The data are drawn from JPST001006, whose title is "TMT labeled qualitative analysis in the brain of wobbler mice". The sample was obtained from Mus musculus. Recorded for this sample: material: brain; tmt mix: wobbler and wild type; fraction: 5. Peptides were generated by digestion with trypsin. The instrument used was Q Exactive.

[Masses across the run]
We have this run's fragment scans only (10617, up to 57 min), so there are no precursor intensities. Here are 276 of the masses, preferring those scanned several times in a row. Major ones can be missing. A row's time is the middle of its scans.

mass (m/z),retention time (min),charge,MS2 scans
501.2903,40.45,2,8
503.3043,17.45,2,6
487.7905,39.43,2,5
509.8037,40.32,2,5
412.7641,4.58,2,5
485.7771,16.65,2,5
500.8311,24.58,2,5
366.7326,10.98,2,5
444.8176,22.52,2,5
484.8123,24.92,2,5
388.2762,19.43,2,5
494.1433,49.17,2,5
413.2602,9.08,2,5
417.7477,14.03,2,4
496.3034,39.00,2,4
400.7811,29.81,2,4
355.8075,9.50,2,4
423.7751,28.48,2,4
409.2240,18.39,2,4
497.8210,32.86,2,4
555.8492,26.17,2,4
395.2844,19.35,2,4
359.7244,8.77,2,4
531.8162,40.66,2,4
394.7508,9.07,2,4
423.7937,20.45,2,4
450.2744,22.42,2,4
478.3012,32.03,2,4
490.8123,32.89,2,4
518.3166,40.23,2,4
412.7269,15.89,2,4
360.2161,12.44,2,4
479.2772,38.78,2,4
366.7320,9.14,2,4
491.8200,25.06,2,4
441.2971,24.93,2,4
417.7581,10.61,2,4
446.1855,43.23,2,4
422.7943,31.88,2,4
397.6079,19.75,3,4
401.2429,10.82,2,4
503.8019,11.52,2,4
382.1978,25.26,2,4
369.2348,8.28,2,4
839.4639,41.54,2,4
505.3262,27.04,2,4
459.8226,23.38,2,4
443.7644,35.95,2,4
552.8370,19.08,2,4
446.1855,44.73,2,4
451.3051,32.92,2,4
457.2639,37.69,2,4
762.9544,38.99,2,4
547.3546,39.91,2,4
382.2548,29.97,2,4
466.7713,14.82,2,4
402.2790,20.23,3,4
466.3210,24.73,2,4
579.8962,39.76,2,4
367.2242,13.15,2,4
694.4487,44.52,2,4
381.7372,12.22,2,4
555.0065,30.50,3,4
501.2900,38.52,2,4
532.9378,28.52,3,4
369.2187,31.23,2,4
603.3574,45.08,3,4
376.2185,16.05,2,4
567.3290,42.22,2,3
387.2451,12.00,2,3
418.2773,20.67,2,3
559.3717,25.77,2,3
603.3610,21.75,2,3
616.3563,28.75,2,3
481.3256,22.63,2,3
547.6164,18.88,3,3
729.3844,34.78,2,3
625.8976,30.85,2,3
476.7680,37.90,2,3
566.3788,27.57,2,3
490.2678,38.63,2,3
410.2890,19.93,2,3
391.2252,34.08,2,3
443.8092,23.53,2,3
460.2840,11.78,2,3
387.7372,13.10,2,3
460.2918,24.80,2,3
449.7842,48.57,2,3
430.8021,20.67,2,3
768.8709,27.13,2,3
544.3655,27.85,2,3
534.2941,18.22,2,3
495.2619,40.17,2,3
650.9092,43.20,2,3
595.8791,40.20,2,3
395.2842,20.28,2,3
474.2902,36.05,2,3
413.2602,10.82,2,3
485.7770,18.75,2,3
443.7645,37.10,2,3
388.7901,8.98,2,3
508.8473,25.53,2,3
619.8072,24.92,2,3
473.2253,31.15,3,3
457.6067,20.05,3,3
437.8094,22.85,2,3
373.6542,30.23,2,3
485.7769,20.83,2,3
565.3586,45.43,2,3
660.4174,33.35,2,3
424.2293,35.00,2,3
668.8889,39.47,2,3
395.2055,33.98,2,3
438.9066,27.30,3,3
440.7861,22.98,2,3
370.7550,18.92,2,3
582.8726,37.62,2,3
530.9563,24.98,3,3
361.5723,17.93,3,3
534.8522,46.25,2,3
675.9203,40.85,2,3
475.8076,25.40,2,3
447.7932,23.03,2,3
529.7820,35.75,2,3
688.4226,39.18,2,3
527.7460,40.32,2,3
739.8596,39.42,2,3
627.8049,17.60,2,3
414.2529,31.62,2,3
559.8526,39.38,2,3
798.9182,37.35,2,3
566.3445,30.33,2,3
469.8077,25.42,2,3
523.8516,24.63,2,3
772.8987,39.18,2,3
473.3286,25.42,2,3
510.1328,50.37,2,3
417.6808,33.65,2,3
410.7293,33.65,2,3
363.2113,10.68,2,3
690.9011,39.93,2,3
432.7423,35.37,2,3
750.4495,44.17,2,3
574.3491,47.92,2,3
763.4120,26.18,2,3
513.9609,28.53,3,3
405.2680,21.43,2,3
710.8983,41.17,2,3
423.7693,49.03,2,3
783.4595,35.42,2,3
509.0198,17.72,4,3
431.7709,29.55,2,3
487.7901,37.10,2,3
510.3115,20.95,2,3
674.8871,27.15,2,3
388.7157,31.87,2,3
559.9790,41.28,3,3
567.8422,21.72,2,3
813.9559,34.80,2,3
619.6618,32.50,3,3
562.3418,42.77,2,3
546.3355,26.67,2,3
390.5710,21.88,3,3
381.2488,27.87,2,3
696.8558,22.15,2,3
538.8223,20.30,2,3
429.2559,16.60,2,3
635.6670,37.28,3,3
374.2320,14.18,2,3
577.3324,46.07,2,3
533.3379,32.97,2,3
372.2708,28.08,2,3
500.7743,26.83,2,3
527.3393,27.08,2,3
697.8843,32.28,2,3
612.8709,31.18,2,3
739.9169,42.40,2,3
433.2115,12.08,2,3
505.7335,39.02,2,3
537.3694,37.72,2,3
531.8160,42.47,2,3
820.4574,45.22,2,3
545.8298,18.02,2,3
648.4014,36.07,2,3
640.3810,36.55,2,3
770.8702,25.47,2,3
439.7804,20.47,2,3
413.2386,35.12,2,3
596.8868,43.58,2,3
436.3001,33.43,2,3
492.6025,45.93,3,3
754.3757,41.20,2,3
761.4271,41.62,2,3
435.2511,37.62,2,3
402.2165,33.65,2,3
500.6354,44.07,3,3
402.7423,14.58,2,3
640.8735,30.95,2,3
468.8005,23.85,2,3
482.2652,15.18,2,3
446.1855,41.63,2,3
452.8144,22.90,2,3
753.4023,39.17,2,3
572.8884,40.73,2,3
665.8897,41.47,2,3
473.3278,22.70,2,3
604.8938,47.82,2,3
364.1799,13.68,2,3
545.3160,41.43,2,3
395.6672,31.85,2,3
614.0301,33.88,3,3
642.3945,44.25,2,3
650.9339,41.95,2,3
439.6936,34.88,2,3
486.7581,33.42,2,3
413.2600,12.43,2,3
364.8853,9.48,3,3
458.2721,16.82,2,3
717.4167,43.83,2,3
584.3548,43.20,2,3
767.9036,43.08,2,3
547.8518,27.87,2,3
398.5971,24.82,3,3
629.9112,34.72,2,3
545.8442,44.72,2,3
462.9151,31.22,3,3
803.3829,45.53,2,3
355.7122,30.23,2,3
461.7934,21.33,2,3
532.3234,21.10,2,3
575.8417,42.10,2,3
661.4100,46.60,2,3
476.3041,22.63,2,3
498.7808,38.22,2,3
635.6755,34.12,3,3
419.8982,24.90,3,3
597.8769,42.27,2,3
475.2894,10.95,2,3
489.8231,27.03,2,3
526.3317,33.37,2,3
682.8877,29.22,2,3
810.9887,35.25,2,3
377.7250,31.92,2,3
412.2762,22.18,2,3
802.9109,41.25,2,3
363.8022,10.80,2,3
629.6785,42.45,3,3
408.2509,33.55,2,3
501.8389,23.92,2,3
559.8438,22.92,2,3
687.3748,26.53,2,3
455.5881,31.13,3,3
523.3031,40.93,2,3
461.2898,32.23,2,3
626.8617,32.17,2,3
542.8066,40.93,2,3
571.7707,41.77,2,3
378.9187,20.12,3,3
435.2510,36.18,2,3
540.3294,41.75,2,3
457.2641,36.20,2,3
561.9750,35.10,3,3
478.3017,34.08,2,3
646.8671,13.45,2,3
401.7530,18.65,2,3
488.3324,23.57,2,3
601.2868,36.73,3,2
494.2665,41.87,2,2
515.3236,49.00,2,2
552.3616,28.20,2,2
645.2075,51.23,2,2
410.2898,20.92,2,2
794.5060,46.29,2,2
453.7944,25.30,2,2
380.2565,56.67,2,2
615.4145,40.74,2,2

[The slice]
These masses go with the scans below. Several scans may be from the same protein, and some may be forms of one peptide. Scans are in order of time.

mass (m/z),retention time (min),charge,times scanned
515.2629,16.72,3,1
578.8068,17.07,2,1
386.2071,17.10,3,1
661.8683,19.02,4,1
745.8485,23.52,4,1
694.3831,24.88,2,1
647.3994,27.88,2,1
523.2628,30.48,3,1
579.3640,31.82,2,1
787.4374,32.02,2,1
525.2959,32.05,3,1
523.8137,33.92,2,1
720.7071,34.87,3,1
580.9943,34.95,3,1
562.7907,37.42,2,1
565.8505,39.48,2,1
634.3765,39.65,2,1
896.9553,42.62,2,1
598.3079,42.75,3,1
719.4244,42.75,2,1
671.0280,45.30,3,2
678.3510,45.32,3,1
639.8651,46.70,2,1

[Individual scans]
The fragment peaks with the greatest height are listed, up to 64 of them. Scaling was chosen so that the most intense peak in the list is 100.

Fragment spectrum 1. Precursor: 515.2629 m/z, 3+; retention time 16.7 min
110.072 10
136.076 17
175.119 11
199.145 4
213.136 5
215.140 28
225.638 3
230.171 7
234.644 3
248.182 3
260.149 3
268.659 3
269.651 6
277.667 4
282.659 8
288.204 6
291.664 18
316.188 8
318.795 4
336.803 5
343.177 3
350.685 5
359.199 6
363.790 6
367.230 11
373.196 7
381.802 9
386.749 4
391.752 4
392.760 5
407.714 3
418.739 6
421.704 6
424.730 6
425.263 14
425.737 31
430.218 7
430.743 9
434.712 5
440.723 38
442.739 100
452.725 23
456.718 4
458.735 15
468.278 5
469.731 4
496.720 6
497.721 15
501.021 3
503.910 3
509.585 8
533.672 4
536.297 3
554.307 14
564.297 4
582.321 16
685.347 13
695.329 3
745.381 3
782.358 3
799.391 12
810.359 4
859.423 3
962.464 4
Best match: [+229.1629]-HTNYNMEHIR
Confidence: good
Other candidates: none in contention
Peaks accounted for: 175.119 is y1, 288.204 is y2, 425.263 is y3, 213.136 is y3++, 554.307 is y4, 685.347 is y5, 343.177 is y5++, 799.391 is y6, 367.230 is b1, 468.278 is b2, 234.644 is b2++, 582.321 is b3, 291.664 is b3++, 745.381 is b4, 373.196 is b4++, 859.423 is b5, 430.218 is b5++, 536.297 is y4-H2O, 782.358 is y6-NH3, 225.638 is b2-H2O++, 282.659 is b3-H2O++, 421.704 is b5-NH3++, 509.585 is parent-NH3+++, 110.072 is immonium H, 136.076 is immonium Y, 230.171 is tag ion

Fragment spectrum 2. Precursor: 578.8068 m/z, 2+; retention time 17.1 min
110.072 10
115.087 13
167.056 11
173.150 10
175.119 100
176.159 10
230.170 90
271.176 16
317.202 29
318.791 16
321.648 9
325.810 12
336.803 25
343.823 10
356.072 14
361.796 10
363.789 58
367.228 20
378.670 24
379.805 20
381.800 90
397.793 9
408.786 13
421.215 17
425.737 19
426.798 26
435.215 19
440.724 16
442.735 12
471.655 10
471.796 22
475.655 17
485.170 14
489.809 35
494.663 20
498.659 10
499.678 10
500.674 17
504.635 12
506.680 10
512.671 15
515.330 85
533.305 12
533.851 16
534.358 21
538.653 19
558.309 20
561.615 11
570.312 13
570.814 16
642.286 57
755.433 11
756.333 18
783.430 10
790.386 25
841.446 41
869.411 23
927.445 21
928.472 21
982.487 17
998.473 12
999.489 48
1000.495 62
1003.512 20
Best match: [+229.1629]-HC[+57.0215]DNLLR
Confidence: fair
Other candidates: none in contention
Peaks accounted for: 175.119 is y1, 515.330 is y4, 790.386 is y6, 367.228 is b1, 642.286 is b3, 756.333 is b4, 378.670 is b4++, 869.411 is b5, 435.215 is b5++, 982.487 is b6, 271.176 is y2-NH3, 110.072 is immonium H, 230.170 is tag ion

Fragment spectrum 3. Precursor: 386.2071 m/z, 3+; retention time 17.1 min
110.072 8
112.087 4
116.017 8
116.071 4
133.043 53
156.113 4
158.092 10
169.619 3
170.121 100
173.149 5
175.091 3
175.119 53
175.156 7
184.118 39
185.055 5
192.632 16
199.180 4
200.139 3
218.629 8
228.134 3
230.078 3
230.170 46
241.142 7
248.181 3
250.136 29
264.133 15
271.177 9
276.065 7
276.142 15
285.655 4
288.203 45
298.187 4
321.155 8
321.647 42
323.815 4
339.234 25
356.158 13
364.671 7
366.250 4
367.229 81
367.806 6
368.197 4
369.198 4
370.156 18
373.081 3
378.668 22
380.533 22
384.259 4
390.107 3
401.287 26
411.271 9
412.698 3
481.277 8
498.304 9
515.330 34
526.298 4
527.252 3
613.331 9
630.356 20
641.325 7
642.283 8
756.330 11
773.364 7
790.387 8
Best match: [+229.1629]-HC[+57.0215]DNLLR
Confidence: firm
Other candidates: none in contention
Peaks accounted for: 175.119 is y1, 288.203 is y2, 401.287 is y3, 515.330 is y4, 630.356 is y5, 790.387 is y6, 367.229 is b1, 184.118 is b1++, 264.133 is b2++, 642.283 is b3, 321.647 is b3++, 756.330 is b4, 378.668 is b4++, 158.092 is y1-NH3, 271.177 is y2-NH3, 384.259 is y3-NH3, 192.632 is y3-NH3++, 498.304 is y4-NH3, 613.331 is y5-NH3, 773.364 is y6-NH3, 370.156 is b4-NH3++, 339.234 is a1, 380.533 is parent-NH3+++, 200.139 is internal NL-CO, 228.134 is internal NL, 230.078 is internal DN, 276.065 is internal C[+57.0215]D, 390.107 is internal C[+57.0215]DN, 110.072 is immonium H, 112.087 is immonium R-NH3, 133.043 is immonium C(cam), 230.170 is tag ion

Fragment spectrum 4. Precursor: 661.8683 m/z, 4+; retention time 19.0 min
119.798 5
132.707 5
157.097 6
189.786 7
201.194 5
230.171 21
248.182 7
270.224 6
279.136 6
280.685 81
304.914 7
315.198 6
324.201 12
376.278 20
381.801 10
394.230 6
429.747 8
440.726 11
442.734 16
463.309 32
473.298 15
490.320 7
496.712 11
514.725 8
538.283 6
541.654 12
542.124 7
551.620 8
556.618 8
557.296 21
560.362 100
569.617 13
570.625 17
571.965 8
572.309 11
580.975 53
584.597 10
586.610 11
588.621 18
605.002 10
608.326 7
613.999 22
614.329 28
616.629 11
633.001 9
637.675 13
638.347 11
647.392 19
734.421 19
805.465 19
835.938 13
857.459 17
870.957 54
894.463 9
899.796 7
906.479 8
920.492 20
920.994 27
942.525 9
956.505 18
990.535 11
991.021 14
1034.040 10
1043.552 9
Best match: TAAK[+229.1629]GEATAERPGEAAVASSPSK[+229.1629]
Confidence: good
Other candidates: none in contention
Peaks accounted for: 376.278 is y1, 463.309 is y2, 560.362 is y3, 280.685 is y3++, 647.392 is y4, 324.201 is y4++, 734.421 is y5, 805.465 is y6, 394.230 is b6++, 429.747 is b7++, 557.296 is b15+++, 870.957 is b16++, 580.975 is b16+++, 920.492 is b17++, 613.999 is b17+++, 637.675 is b18+++, 315.198 is y4-H2O++, 608.326 is y11-NH3++, 920.994 is y17-NH3++, 991.021 is b19-NH3++, 1034.040 is b20-H2O++, 230.171 is tag ion, 614.329 is b17+++ 13C

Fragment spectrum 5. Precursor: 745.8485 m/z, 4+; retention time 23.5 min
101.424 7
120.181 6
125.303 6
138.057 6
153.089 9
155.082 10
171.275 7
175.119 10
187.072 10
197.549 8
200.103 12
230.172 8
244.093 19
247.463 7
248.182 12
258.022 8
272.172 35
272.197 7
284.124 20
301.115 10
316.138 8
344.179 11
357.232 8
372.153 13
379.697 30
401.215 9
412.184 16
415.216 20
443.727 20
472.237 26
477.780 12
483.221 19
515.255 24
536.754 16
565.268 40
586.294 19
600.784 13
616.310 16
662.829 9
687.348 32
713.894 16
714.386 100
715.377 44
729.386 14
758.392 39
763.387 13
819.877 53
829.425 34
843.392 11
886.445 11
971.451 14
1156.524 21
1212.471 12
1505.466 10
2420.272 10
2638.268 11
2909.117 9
Best match: [+229.1629]-DEAAAAAGGEGAAAPGEQAGGAGAEGAAGGEPR
Confidence: good
Other candidates: none in contention
Peaks accounted for: 175.119 is y1, 272.172 is y2, 401.215 is y3, 515.255 is y5, 586.294 is y6, 843.392 is y9, 971.451 is y11, 1156.524 is y14, 819.877 is y19++, 616.310 is b4, 687.348 is b5, 758.392 is b6, 829.425 is b7, 886.445 is b8, 200.103 is internal AAG, 244.093 is internal GGE, 284.124 is internal PGE, 301.115 is internal GGEG, 412.184 is internal PGEQ, 483.221 is internal PGEQA, 230.172 is tag ion

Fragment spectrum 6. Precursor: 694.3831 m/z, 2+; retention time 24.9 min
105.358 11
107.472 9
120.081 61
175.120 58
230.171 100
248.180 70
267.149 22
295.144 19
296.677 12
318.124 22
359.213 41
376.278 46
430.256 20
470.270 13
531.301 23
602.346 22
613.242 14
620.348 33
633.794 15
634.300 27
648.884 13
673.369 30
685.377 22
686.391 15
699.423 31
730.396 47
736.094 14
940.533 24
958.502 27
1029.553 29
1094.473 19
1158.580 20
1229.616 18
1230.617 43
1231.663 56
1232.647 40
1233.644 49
Best match: [+229.1629]-EATAAGPIIC[+57.0215]R
Confidence: firm
Other candidates: none in contention
Peaks accounted for: 175.120 is y1, 1029.553 is y10, 359.213 is b1, 430.256 is b2, 531.301 is b3, 602.346 is b4, 673.369 is b5, 730.396 is b6, 940.533 is b8, 318.124 is y2-NH3, 685.377 is parent-H2O++, 230.171 is tag ion

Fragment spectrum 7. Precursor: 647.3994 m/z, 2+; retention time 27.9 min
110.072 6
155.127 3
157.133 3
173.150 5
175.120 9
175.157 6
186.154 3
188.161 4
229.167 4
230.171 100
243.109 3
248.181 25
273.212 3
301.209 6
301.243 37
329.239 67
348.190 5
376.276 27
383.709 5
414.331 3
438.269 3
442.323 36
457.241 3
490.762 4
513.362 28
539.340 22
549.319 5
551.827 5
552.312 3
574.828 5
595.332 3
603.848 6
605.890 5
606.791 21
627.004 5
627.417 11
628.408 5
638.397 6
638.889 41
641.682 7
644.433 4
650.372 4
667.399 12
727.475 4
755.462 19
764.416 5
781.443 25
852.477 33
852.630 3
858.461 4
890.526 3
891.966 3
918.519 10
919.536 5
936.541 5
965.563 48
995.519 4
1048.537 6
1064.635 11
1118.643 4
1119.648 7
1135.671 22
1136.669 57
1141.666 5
Best match: [+229.1629]-VLANQYK[+229.1629]
Confidence: firm
Other candidates: none in contention
Peaks accounted for: 376.276 is y1, 539.340 is y2, 667.399 is y3, 781.443 is y4, 852.477 is y5, 965.563 is y6, 329.239 is b1, 442.323 is b2, 513.362 is b3, 755.462 is b5, 918.519 is b6, 650.372 is y3-NH3, 764.416 is y4-NH3, 301.243 is a1, 414.331 is a2, 890.526 is a6, 638.397 is parent-H2O++, 638.889 is parent-NH3++, 243.109 is internal NQ, 230.171 is tag ion

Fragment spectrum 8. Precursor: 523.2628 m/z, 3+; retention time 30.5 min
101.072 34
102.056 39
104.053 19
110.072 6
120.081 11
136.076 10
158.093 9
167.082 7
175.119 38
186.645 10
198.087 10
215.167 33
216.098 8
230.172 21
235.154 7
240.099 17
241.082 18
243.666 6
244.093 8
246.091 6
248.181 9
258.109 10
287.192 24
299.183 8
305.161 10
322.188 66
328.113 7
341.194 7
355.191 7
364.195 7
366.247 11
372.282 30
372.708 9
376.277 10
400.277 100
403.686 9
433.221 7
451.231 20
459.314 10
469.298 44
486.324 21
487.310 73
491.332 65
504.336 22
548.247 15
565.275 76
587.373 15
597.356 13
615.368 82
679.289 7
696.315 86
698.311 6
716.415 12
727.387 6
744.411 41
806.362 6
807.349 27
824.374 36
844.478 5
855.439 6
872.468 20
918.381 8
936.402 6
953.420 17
Best match: [+229.1629]-GISQEQMNEFR
Confidence: firm
Other candidates: none in contention
Peaks accounted for: 175.119 is y1, 322.188 is y2, 451.231 is y3, 565.275 is y4, 696.315 is y5, 824.374 is y6, 953.420 is y7, 287.192 is b1, 400.277 is b2, 487.310 is b3, 615.368 is b4, 744.411 is b5, 872.468 is b6, 158.093 is y1-NH3, 305.161 is y2-NH3, 433.221 is y3-H2O, 548.247 is y4-NH3, 679.289 is y5-NH3, 806.362 is y6-H2O, 807.349 is y6-NH3, 403.686 is y6-H2O++, 469.298 is b3-H2O, 597.356 is b4-H2O, 727.387 is b5-NH3, 855.439 is b6-NH3, 372.282 is a2, 459.314 is a3, 587.373 is a4, 716.415 is a5, 844.478 is a6, 198.087 is internal SQ-H2O, 216.098 is internal SQ, 240.099 is internal QE-H2O, 244.093 is internal NE, 246.091 is internal MN, 258.109 is internal QE, 101.072 is immonium Q, 102.056 is immonium E, 104.053 is immonium M, 120.081 is immonium F, 230.172 is tag ion

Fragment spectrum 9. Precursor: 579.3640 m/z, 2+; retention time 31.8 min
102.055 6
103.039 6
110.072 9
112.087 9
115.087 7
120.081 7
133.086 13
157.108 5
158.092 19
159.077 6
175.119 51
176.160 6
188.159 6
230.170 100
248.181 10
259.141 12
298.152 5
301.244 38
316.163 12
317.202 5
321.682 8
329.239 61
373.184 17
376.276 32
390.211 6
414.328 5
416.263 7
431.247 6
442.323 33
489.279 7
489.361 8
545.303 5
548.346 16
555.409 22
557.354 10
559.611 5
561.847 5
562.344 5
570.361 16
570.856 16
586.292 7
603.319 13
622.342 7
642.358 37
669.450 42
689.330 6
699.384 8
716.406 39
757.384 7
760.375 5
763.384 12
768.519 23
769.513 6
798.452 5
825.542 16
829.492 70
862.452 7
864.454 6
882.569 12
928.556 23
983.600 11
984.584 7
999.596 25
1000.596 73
Best match: [+229.1629]-VILNVGGTR
Confidence: firm
Other candidates: none in contention
Peaks accounted for: 175.119 is y1, 390.211 is y4, 489.279 is y5, 603.319 is y6, 716.406 is y7, 829.492 is y8, 329.239 is b1, 442.323 is b2, 555.409 is b3, 669.450 is b4, 768.519 is b5, 825.542 is b6, 882.569 is b7, 157.108 is y1-H2O, 158.092 is y1-NH3, 259.141 is y2-NH3, 316.163 is y3-NH3, 373.184 is y4-NH3, 586.292 is y6-NH3, 699.384 is y7-NH3, 301.244 is a1, 414.328 is a2, 570.361 is parent-H2O++, 570.856 is parent-NH3++, 159.077 is internal GT, 112.087 is immonium R-NH3, 230.170 is tag ion

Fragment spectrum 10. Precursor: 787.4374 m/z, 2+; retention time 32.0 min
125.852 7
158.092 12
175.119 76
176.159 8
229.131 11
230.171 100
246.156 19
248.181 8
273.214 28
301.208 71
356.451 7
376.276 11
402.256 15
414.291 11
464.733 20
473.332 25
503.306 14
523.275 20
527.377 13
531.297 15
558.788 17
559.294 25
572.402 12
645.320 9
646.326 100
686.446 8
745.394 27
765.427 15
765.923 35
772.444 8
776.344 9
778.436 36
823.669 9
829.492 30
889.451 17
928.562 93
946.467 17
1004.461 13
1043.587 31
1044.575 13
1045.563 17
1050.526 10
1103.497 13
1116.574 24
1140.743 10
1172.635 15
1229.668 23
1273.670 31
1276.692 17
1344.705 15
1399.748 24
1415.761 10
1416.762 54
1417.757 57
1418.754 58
Best match: [+229.1629]-ATEDVGSGVALVAR
Confidence: firm
Other candidates: none in contention
Peaks accounted for: 175.119 is y1, 246.156 is y2, 829.492 is y9, 928.562 is y10, 1043.587 is y11, 1172.635 is y12, 1273.670 is y13, 301.208 is b1, 402.256 is b2, 531.297 is b3, 646.326 is b4, 745.394 is b5, 889.451 is b7, 946.467 is b8, 1116.574 is b10, 1229.668 is b11, 158.092 is y1-NH3, 229.131 is y2-NH3, 273.214 is a1, 503.306 is a3, 778.436 is parent-H2O++, 230.171 is tag ion

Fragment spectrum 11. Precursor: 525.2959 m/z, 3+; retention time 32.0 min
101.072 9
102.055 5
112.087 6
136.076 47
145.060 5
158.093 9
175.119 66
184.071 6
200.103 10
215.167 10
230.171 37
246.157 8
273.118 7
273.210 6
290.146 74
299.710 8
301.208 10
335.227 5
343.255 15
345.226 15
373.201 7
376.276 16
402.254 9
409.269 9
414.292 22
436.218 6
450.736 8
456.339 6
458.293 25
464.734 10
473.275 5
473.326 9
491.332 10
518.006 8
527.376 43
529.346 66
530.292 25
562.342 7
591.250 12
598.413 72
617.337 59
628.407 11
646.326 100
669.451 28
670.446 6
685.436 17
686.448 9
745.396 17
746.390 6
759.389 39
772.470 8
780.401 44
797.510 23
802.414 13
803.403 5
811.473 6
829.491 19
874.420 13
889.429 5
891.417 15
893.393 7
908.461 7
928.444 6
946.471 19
Same neutral mass as scan 10, in a different charge state and at about the same time. Shared peaks include scan 10's b1, b2, b4, b5, b8, y1, y2 and y9.
Best match: [+229.1629]-ATEDVGSGVALVAR
Confidence: firm
Other candidates: none in contention
Peaks accounted for: 175.119 is y1, 246.157 is y2, 345.226 is y3, 529.346 is y5, 685.436 is y7, 772.470 is y8, 829.491 is y9, 301.208 is b1, 402.254 is b2, 646.326 is b4, 745.396 is b5, 802.414 is b6, 946.471 is b8, 158.093 is y1-NH3, 811.473 is y9-H2O, 273.210 is a1, 102.055 is immonium E, 112.087 is immonium R-NH3, 230.171 is tag ion

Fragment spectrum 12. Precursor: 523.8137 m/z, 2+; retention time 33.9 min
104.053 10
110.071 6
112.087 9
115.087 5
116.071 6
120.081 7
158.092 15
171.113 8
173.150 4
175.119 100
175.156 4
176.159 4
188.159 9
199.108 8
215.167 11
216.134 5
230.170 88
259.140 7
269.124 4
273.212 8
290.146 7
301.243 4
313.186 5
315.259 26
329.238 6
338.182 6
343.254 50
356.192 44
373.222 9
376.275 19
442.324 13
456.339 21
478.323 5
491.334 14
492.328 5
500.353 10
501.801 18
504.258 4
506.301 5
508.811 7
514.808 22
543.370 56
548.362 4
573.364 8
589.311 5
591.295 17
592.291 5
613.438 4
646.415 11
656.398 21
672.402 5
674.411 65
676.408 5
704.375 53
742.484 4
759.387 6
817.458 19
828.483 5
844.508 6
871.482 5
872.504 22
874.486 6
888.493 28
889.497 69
Best match: unidentified

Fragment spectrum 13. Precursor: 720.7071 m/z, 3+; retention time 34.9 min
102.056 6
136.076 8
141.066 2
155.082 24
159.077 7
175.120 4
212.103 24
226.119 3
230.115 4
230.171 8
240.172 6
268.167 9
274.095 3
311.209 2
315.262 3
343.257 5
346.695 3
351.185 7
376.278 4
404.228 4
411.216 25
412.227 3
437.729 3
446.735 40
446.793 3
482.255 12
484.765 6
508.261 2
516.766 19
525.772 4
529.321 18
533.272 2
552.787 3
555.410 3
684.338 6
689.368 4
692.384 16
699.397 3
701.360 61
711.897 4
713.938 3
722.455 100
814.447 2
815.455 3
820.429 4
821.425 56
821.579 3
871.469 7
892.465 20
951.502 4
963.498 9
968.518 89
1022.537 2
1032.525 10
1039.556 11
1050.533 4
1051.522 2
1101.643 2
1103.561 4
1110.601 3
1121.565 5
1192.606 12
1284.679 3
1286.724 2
Best match: [+229.1629]-IADYEAASAAPGIPAEQTR
Confidence: firm
Other candidates: none in contention
Peaks accounted for: 175.120 is y1, 404.228 is y3, 533.272 is y4, 701.360 is y6, 351.185 is y6++, 814.447 is y7, 871.469 is y8, 968.518 is y9, 484.765 is y9++, 1039.556 is y10, 1110.601 is y11, 343.257 is b1, 529.321 is b3, 692.384 is b4, 821.425 is b5, 892.465 is b6, 963.498 is b7, 1050.533 is b8, 1121.565 is b9, 1192.606 is b10, 684.338 is y6-NH3, 951.502 is y9-NH3, 1022.537 is y10-NH3, 1032.525 is b8-H2O, 1103.561 is b9-H2O, 315.262 is a1, 141.066 is internal AS-H2O, 155.082 is internal PG, 159.077 is internal AS, 212.103 is internal QT-H2O, 226.119 is internal APG, 230.115 is internal QT, 268.167 is internal PGI, 102.056 is immonium E, 136.076 is immonium Y, 230.171 is tag ion

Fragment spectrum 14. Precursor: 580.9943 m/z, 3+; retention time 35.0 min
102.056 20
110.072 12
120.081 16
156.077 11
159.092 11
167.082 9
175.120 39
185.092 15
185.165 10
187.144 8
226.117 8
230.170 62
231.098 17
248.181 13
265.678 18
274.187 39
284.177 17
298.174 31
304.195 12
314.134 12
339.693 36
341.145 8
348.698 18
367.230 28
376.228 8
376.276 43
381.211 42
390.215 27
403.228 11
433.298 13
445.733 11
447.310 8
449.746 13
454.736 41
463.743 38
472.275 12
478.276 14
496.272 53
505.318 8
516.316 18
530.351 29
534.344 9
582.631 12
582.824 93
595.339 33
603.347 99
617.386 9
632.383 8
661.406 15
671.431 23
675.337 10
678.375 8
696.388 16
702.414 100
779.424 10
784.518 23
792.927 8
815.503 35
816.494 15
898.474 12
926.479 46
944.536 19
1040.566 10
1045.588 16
Best match: [+229.1629]-HEVTTEIVSLEVR
Confidence: firm
Other candidates: none in contention
Peaks accounted for: 175.120 is y1, 274.187 is y2, 403.228 is y3, 516.316 is y4, 603.347 is y5, 702.414 is y6, 815.503 is y7, 944.536 is y8, 1045.588 is y9, 367.230 is b1, 496.272 is b2, 595.339 is b3, 298.174 is b3++, 696.388 is b4, 348.698 is b4++, 926.479 is b6, 463.743 is b6++, 678.375 is b4-H2O, 339.693 is b4-H2O++, 779.424 is b5-H2O, 390.215 is b5-H2O++, 454.736 is b6-H2O++, 231.098 is internal TE, 102.056 is immonium E, 110.072 is immonium H, 230.170 is tag ion

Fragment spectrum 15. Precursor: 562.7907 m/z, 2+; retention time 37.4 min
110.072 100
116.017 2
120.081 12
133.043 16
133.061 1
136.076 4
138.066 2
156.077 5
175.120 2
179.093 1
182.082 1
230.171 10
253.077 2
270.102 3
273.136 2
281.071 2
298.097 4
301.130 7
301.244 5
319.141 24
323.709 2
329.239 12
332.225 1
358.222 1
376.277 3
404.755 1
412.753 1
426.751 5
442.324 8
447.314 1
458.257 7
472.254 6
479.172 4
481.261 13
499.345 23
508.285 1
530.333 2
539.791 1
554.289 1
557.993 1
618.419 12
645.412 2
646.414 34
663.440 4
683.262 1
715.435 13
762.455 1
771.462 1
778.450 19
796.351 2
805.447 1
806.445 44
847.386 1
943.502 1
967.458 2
Best match: [+229.1629]-VLGFNWC[+57.0215]
Confidence: tentative
Other candidates: [+229.1629]-VLGNFWC[+57.0215], speculative
The peaks leave doubt about the order of one residue pair.
Peaks accounted for (top candidate): 479.172 is y3, 683.262 is y5, 796.351 is y6, 329.239 is b1, 442.324 is b2, 499.345 is b3, 646.414 is b4, 301.244 is a1, 618.419 is a4, 319.141 is internal GFN, 120.081 is immonium F, 133.043 is immonium C(cam), 230.171 is tag ion

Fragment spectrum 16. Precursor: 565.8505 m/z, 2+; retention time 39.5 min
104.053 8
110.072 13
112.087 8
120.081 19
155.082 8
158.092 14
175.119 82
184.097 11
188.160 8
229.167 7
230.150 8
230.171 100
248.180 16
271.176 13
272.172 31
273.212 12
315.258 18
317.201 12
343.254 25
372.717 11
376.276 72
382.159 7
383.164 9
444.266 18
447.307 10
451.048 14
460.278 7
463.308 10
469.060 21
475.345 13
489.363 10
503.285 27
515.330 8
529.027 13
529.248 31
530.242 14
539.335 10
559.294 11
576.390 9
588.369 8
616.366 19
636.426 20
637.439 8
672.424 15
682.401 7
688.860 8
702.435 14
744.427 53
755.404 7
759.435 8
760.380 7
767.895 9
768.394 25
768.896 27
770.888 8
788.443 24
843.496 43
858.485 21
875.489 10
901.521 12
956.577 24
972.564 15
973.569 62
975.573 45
Best match: [+229.1629]-LC[+57.0215]LQVLR
Confidence: good
Other candidates: none in contention
Peaks accounted for: 175.119 is y1, 515.330 is y4, 788.443 is y6, 343.254 is b1, 503.285 is b2, 616.366 is b3, 744.427 is b4, 843.496 is b5, 956.577 is b6, 158.092 is y1-NH3, 271.176 is y2-NH3, 315.258 is a1, 588.369 is a3, 112.087 is immonium R-NH3, 230.171 is tag ion

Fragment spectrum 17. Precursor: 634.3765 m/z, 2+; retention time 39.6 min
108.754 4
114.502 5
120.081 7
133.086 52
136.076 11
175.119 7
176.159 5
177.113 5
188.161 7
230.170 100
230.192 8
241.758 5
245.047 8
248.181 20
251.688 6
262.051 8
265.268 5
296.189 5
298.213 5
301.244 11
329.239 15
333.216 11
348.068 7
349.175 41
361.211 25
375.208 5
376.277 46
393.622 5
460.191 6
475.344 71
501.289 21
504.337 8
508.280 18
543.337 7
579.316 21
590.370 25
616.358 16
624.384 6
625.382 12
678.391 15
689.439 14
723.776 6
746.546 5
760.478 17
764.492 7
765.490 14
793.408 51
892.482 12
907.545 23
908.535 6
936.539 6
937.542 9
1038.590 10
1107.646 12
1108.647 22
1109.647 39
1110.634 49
Best match: [+229.1629]-MFAVDVK[+229.1629]
Confidence: firm
Other candidates: none in contention
Peaks accounted for: 376.277 is y1, 475.344 is y2, 590.370 is y3, 689.439 is y4, 760.478 is y5, 907.545 is y6, 361.211 is b1, 508.280 is b2, 579.316 is b3, 678.391 is b4, 793.408 is b5, 892.482 is b6, 333.216 is a1, 120.081 is immonium F, 230.170 is tag ion

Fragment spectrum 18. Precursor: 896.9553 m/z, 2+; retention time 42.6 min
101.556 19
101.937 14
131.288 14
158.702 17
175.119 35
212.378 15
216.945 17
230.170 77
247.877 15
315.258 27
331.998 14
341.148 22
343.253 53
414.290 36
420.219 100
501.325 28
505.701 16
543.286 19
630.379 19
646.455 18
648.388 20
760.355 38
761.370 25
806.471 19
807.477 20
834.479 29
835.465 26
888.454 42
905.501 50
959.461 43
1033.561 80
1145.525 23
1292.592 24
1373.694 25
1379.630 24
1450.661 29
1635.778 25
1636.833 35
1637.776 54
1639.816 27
Best match: [+229.1629]-LASFWAQPQDASSR
Confidence: firm
Other candidates: none in contention
Peaks accounted for: 175.119 is y1, 420.219 is y4, 760.355 is y7, 959.461 is y9, 1145.525 is y10, 1292.592 is y11, 1379.630 is y12, 1450.661 is y13, 343.253 is b1, 414.290 is b2, 501.325 is b3, 648.388 is b4, 834.479 is b5, 905.501 is b6, 1033.561 is b7, 1373.694 is b10, 630.379 is b4-H2O, 315.258 is a1, 806.471 is a5, 888.454 is parent-NH3++, 230.170 is tag ion, 807.477 is a5 13C

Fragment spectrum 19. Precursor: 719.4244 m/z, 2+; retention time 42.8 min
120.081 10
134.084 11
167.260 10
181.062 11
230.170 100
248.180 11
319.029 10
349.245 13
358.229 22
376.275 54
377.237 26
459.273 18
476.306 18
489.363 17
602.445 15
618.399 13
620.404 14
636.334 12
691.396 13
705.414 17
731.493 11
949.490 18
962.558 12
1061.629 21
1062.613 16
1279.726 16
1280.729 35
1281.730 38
Best match: [+229.1629]-FVC[+57.0215]EAILK[+229.1629]
Confidence: firm
Other candidates: none in contention
Peaks accounted for: 376.275 is y1, 489.363 is y2, 602.445 is y3, 962.558 is y6, 1061.629 is y7, 377.237 is b1, 476.306 is b2, 636.334 is b3, 949.490 is b6, 349.245 is a1, 120.081 is immonium F, 230.170 is tag ion

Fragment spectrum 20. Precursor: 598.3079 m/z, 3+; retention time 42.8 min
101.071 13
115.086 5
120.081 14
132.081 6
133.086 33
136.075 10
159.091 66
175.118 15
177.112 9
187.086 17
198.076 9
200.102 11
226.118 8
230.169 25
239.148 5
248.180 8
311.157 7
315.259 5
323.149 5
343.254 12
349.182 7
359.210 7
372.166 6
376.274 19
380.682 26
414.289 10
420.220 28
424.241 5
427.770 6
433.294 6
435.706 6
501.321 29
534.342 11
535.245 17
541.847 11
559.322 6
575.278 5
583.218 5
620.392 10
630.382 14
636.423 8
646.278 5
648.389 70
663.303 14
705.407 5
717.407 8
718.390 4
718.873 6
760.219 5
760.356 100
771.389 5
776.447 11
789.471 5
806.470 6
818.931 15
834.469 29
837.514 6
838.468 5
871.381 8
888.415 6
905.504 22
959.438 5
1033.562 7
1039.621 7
Same neutral mass as scan 18, at another charge and at about the same time. Shared peaks include scan 18's b3, b4, b5, b6, b7, y1, y4 and y7.
Best match: [+229.1629]-LASFWAQPQDASSR
Confidence: firm
Other candidates: none in contention
Peaks accounted for: 175.118 is y1, 349.182 is y3, 420.220 is y4, 535.245 is y5, 663.303 is y6, 760.356 is y7, 380.682 is y7++, 888.415 is y8, 343.254 is b1, 414.289 is b2, 501.321 is b3, 648.389 is b4, 834.469 is b5, 905.504 is b6, 1033.562 is b7, 646.278 is y6-NH3, 323.149 is y6-H2O++, 372.166 is y7-NH3++, 871.381 is y8-NH3, 435.706 is y8-H2O++, 630.382 is b4-H2O, 315.259 is a1, 620.392 is a4, 806.470 is a5, 200.102 is internal AQ, 226.118 is internal QP, 101.071 is immonium Q, 120.081 is immonium F, 159.091 is immonium W, 230.169 is tag ion

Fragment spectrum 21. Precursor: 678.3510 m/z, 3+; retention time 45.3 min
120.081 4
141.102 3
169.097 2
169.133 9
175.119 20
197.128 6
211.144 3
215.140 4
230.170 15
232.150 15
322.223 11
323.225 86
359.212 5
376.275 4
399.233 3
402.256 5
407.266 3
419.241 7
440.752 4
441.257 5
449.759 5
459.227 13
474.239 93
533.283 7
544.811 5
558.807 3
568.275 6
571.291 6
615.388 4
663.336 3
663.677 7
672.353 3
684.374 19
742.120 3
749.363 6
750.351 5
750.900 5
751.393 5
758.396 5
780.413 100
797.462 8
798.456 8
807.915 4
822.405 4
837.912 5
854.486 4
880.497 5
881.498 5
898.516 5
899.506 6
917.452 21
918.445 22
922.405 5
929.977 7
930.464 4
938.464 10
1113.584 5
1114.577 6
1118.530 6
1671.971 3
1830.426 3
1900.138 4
Best match: no peptide assigned

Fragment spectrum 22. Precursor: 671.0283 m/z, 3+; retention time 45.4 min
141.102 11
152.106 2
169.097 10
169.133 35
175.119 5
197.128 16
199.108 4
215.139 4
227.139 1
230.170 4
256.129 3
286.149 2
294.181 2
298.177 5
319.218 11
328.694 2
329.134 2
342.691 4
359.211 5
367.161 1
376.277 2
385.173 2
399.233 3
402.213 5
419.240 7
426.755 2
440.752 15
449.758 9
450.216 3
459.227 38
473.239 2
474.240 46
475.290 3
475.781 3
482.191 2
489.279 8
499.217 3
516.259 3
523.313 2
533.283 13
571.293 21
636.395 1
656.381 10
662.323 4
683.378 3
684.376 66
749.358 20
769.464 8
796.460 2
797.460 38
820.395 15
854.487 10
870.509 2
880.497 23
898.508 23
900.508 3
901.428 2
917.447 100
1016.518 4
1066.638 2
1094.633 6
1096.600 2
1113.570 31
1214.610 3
Best match: [+229.1629]-EDPLLTPVPASENPFR
Confidence: firm
Other candidates: none in contention
Peaks accounted for: 175.119 is y1, 419.240 is y3, 533.283 is y4, 662.323 is y5, 749.358 is y6, 820.395 is y7, 917.447 is y8, 459.227 is y8++, 1016.518 is y9, 1113.570 is y10, 1214.610 is y11, 359.211 is b1, 474.240 is b2, 571.293 is b3, 684.376 is b4, 797.460 is b5, 898.508 is b6, 1094.633 is b8, 402.213 is y3-NH3, 516.259 is y4-NH3, 880.497 is b6-H2O, 656.381 is a4, 769.464 is a5, 870.509 is a6, 1066.638 is a8, 141.102 is internal PA-CO, 169.097 is internal PA, 169.133 is internal PV-CO, 197.128 is internal PV, 199.108 is internal TP, 215.139 is internal LT, 256.129 is internal PAS, 294.181 is internal PVP, 298.177 is internal TPV, 385.173 is internal PASE, 499.217 is internal PASEN, 230.170 is tag ion

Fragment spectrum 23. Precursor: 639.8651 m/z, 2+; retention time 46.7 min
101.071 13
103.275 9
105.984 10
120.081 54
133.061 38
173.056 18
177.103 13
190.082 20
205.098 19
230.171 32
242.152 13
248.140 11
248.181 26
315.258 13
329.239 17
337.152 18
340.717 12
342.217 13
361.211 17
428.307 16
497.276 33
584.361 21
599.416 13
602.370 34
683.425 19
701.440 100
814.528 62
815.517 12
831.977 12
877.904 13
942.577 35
Best match: [+229.1629]-VVSSVLQFGN
Confidence: firm
Other candidates: none in contention
Peaks accounted for: 133.061 is y1, 190.082 is y2, 337.152 is y3, 329.239 is b1, 428.307 is b2, 602.370 is b4, 701.440 is b5, 814.528 is b6, 942.577 is b7, 173.056 is y2-NH3, 584.361 is b4-H2O, 683.425 is b5-H2O, 177.103 is internal FG-CO, 205.098 is internal FG, 242.152 is internal LQ, 101.071 is immonium Q, 120.081 is immonium F, 230.171 is tag ion

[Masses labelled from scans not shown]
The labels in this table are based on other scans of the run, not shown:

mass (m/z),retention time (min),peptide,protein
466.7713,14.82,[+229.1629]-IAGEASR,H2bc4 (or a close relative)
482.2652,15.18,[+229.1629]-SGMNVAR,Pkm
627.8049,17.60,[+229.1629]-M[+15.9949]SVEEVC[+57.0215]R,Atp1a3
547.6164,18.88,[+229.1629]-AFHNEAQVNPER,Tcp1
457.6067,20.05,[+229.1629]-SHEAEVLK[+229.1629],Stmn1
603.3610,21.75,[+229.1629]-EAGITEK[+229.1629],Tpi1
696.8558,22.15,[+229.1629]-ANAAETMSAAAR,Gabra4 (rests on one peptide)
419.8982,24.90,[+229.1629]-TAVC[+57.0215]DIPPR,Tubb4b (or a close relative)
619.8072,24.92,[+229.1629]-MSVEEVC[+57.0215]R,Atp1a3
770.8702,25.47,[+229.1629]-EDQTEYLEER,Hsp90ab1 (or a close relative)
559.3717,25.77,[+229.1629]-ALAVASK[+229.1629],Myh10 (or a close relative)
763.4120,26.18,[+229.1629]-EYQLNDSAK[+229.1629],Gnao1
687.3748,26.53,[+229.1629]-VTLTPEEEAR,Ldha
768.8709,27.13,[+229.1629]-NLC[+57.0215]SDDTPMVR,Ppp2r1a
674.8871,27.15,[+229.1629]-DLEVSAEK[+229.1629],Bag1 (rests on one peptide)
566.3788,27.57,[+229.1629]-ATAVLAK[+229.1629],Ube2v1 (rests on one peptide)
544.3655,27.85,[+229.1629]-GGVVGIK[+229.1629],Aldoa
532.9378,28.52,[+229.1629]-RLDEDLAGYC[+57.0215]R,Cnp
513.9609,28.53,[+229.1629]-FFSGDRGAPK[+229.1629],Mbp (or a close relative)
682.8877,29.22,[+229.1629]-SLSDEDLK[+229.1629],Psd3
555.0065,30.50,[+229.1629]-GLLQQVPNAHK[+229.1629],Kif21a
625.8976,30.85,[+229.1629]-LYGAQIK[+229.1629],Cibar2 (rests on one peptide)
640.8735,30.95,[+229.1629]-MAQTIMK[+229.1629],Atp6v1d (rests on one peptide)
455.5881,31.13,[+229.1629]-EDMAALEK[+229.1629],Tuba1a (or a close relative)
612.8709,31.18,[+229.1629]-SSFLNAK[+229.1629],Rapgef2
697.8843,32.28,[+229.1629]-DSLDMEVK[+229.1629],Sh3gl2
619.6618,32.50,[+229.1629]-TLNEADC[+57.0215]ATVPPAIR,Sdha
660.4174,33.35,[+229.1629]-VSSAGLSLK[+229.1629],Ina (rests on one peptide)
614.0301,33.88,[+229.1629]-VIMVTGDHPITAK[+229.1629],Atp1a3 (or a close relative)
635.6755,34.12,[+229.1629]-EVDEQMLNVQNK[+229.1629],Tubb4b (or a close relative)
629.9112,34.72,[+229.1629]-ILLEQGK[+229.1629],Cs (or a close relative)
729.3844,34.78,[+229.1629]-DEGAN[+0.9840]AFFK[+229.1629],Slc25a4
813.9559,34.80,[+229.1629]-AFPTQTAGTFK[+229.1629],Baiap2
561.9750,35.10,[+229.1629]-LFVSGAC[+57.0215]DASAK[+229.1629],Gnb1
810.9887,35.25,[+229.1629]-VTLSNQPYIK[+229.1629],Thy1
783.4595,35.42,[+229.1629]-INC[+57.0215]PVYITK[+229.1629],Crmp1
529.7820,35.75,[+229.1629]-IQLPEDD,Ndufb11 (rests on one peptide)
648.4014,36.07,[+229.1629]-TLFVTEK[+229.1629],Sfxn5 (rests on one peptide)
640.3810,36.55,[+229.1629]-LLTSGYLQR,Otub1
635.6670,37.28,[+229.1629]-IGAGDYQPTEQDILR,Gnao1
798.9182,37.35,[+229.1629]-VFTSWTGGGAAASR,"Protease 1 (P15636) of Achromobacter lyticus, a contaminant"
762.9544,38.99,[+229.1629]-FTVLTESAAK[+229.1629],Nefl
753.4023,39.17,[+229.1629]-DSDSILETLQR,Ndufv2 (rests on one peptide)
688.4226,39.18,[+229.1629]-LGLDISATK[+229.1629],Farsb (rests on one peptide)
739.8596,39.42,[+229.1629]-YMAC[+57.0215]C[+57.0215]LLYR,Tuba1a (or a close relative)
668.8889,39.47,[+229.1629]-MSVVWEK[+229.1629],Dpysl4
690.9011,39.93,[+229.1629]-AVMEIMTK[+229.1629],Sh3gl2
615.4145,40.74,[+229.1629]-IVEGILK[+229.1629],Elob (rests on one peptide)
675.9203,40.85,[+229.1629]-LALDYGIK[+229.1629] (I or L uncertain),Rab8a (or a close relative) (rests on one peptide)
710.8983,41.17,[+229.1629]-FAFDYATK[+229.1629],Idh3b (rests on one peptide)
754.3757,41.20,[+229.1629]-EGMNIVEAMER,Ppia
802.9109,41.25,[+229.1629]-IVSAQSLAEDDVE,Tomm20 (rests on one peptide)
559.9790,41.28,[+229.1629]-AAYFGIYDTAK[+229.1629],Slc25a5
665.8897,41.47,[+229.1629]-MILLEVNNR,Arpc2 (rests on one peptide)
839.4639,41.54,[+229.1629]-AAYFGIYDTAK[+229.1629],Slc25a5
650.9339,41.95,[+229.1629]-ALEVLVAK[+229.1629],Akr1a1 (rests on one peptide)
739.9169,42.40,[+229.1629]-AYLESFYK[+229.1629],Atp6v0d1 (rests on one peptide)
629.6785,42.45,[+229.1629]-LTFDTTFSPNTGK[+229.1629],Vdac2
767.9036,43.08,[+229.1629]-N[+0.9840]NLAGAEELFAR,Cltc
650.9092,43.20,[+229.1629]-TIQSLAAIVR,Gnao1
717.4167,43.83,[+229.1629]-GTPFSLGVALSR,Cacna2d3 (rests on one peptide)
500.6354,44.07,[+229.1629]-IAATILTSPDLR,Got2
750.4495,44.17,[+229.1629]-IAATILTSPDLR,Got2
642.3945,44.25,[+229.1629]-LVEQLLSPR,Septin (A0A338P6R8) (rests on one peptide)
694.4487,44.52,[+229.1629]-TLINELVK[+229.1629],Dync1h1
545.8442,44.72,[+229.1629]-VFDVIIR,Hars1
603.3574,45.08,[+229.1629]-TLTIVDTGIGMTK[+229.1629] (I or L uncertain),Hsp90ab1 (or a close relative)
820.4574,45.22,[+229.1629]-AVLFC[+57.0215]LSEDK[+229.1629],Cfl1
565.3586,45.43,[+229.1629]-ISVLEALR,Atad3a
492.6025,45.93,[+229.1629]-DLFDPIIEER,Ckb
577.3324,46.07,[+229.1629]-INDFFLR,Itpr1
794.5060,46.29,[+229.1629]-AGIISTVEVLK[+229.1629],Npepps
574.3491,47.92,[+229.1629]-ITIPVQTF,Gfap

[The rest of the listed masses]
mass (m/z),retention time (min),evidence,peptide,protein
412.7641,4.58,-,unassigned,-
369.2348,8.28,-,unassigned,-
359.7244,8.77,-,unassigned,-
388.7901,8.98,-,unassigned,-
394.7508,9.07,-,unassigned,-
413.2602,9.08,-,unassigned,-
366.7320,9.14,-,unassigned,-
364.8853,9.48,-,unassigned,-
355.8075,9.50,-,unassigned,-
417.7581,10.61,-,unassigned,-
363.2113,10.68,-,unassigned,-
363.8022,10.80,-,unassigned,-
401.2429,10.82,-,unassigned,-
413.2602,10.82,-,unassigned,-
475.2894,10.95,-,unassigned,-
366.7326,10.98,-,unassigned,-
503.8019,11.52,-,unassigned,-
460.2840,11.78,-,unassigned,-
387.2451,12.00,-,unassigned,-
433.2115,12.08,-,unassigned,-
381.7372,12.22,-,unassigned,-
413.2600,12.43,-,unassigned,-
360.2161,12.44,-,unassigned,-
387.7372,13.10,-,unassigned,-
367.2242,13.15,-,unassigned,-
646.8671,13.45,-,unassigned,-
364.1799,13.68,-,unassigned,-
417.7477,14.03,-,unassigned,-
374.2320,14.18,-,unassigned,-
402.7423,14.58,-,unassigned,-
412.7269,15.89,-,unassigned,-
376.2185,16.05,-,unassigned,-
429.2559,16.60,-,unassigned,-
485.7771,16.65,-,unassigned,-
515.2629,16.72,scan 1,[+229.1629]-HTNYNMEHIR,Actn1
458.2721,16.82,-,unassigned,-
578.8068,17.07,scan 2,[+229.1629]-HC[+57.0215]DNLLR (uncertain),"Agk, if the peptide is right"
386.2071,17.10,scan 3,[+229.1629]-HC[+57.0215]DNLLR,Agk
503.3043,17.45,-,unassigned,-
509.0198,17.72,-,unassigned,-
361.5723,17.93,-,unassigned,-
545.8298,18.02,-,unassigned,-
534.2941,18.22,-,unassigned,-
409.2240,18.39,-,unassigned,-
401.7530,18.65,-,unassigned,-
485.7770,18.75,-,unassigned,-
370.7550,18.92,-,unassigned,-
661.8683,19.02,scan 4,TAAK[+229.1629]GEATAERPGEAAVASSPSK[+229.1629],Marcks
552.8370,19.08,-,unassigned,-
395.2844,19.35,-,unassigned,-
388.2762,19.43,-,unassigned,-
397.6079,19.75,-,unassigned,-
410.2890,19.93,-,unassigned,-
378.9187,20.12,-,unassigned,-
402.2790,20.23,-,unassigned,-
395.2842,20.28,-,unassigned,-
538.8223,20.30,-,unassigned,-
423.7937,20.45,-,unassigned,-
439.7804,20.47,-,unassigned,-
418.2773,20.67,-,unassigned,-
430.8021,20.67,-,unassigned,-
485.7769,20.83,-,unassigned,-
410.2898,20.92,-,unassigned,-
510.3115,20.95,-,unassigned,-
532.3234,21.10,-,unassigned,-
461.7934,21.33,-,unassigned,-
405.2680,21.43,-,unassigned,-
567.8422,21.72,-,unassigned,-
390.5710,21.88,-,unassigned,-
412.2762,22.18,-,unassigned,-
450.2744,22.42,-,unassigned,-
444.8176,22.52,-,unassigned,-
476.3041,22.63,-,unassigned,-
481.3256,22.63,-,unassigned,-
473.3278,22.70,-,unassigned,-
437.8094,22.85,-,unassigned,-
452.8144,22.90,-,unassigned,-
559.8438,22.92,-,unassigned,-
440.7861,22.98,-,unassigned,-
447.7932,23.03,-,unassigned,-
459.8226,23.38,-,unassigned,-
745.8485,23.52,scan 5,[+229.1629]-DEAAAAAGGEGAAAPGEQAGGAGAEGAAGGEPR,Marcks
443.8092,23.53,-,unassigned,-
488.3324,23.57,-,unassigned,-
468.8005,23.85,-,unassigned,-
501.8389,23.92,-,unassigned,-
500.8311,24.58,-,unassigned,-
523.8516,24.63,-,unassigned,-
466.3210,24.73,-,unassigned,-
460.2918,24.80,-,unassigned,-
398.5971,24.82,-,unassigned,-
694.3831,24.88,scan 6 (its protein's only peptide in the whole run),[+229.1629]-EATAAGPIIC[+57.0215]R,Slc2a13 (rests on one peptide)
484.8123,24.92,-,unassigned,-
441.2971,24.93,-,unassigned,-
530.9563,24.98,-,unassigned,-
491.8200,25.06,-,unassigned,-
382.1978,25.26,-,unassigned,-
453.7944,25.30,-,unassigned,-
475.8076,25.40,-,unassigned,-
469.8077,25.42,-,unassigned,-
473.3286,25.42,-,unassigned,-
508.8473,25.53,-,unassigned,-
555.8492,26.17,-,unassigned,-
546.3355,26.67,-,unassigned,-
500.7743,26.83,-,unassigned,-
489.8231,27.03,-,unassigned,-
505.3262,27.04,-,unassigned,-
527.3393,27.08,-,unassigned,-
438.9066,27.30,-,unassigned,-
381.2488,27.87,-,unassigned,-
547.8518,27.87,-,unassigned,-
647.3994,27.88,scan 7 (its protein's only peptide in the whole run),[+229.1629]-VLANQYK[+229.1629],Adss2 (rests on one peptide)
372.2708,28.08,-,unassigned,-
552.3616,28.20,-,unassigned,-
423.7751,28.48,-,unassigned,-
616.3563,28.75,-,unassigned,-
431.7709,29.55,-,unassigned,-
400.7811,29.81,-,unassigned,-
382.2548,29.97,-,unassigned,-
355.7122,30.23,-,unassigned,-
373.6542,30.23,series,"likely a PEG-type polymer or detergent, in a series 44.026 Da apart in neutral mass",-
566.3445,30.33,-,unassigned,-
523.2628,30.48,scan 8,[+229.1629]-GISQEQMNEFR,Actn1
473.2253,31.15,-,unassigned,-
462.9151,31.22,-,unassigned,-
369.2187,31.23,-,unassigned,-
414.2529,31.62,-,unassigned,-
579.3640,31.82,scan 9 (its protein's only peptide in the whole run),[+229.1629]-VILNVGGTR,Kcnc2 (rests on one peptide)
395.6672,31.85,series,"likely a PEG-type polymer or detergent, in a series 44.026 Da apart in neutral mass",-
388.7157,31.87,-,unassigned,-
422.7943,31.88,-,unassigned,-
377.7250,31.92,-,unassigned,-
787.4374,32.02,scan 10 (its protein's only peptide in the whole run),[+229.1629]-ATEDVGSGVALVAR,Amdhd2 (rests on one peptide)
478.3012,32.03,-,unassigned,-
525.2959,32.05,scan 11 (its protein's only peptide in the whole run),[+229.1629]-ATEDVGSGVALVAR,Amdhd2 (rests on one peptide)
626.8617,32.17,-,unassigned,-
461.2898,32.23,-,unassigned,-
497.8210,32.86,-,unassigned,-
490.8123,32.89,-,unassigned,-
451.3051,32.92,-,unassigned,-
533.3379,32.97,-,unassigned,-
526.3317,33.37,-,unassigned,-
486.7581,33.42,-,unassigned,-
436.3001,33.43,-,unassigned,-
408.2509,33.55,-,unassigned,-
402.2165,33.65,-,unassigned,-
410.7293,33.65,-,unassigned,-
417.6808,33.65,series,"likely a PEG-type polymer or detergent, in a series 44.026 Da apart in neutral mass",-
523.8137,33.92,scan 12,unassigned,-
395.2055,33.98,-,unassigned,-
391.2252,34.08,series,"likely a PEG-type polymer or detergent, in a series 44.026 Da apart in neutral mass",-
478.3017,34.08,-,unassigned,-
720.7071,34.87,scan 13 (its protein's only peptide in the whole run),[+229.1629]-IADYEAASAAPGIPAEQTR,Timm10b (rests on one peptide)
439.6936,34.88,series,"likely a PEG-type polymer or detergent, in a series 44.026 Da apart in neutral mass",-
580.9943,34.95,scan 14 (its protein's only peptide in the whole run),[+229.1629]-HEVTTEIVSLEVR,Stxbp5l (rests on one peptide)
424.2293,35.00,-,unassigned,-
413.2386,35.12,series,"likely a PEG-type polymer or detergent, in a series 44.026 Da apart in neutral mass",-
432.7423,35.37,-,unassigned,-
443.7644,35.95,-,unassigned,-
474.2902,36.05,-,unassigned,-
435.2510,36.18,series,"likely a PEG-type polymer or detergent, in a series 44.026 Da apart in neutral mass",-
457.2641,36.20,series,"likely a PEG-type polymer or detergent, in a series 44.026 Da apart in neutral mass",-
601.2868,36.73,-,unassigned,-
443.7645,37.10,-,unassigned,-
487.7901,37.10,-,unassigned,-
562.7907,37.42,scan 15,[+229.1629]-VLGFNWC[+57.0215] (uncertain),-
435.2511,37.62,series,"likely a PEG-type polymer or detergent, in a series 44.026 Da apart in neutral mass",-
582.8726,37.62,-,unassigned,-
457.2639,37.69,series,"likely a PEG-type polymer or detergent, in a series 44.026 Da apart in neutral mass",-
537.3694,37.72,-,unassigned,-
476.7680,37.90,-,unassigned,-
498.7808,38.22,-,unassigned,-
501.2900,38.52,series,"likely a PEG-type polymer or detergent, in a series 44.026 Da apart in neutral mass",-
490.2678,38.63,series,"likely a PEG-type polymer or detergent, in a series 44.026 Da apart in neutral mass",-
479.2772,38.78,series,"likely a PEG-type polymer or detergent, in a series 44.026 Da apart in neutral mass",-
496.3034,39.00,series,"likely a PEG-type polymer or detergent, in a series 44.026 Da apart in neutral mass",-
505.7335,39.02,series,"likely a PEG-type polymer or detergent, in a series 44.026 Da apart in neutral mass",-
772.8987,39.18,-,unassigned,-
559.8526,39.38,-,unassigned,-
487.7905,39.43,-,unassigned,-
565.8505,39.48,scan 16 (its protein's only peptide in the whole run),[+229.1629]-LC[+57.0215]LQVLR,Ralgapb (rests on one peptide)
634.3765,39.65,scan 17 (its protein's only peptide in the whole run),[+229.1629]-MFAVDVK[+229.1629],Efl1 (rests on one peptide)
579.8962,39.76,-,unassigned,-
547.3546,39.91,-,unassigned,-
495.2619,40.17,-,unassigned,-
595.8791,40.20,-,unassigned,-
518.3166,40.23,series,"likely a PEG-type polymer or detergent, in a series 44.026 Da apart in neutral mass",-
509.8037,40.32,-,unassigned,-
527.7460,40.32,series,"likely a PEG-type polymer or detergent, in a series 44.026 Da apart in neutral mass",-
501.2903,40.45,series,"likely a PEG-type polymer or detergent, in a series 44.026 Da apart in neutral mass",-
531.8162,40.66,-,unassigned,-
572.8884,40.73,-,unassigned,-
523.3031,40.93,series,"likely a PEG-type polymer or detergent, in a series 44.026 Da apart in neutral mass",-
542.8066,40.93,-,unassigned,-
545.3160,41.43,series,"likely a PEG-type polymer or detergent, in a series 44.026 Da apart in neutral mass",-
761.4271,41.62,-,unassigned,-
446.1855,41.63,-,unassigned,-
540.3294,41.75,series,"likely a PEG-type polymer or detergent, in a series 44.026 Da apart in neutral mass",-
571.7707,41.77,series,"likely a PEG-type polymer or detergent, in a series 44.026 Da apart in neutral mass",-
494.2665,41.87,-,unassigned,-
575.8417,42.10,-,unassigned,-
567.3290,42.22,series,"likely a PEG-type polymer or detergent, in a series 44.026 Da apart in neutral mass",-
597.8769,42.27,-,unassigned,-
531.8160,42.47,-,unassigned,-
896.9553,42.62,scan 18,[+229.1629]-LASFWAQPQDASSR,Agk
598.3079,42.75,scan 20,[+229.1629]-LASFWAQPQDASSR,Agk
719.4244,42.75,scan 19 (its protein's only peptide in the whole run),[+229.1629]-FVC[+57.0215]EAILK[+229.1629],Ptpn4 (rests on one peptide)
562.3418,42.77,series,"likely a PEG-type polymer or detergent, in a series 44.026 Da apart in neutral mass",-
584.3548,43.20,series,"likely a PEG-type polymer or detergent, in a series 44.026 Da apart in neutral mass",-
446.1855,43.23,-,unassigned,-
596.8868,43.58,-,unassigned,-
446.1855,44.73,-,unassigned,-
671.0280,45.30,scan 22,[+229.1629]-EDPLLTPVPASENPFR,Gng2
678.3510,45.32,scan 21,unassigned,-
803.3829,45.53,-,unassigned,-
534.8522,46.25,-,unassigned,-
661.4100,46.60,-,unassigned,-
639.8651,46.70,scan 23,[+229.1629]-VVSSVLQFGN,Myh10
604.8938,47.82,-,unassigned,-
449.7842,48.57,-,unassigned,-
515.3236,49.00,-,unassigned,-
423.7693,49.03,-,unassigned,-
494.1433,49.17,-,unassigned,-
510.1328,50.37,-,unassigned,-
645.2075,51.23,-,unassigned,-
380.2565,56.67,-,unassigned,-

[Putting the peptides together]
- Scans 1 and 8: 2 peptides of Alpha-actinin-1 (Actn1, Q7TPR4). These scans cover residues 705-714 and 742-752 of its 892 residues.
- Scans 3, 18 and 20: 2 peptides of Acylglycerol kinase, mitochondrial (Agk, Q9ESW4). These scans cover residues 33-39 and 282-295 of its 421 residues. Scan 2 may belong here too.
- Scans 4 and 5: 2 peptides of Myristoylated alanine-rich C-kinase substrate (Marcks, P26645). These scans cover residues 8-30 and 187-219 of its 309 residues.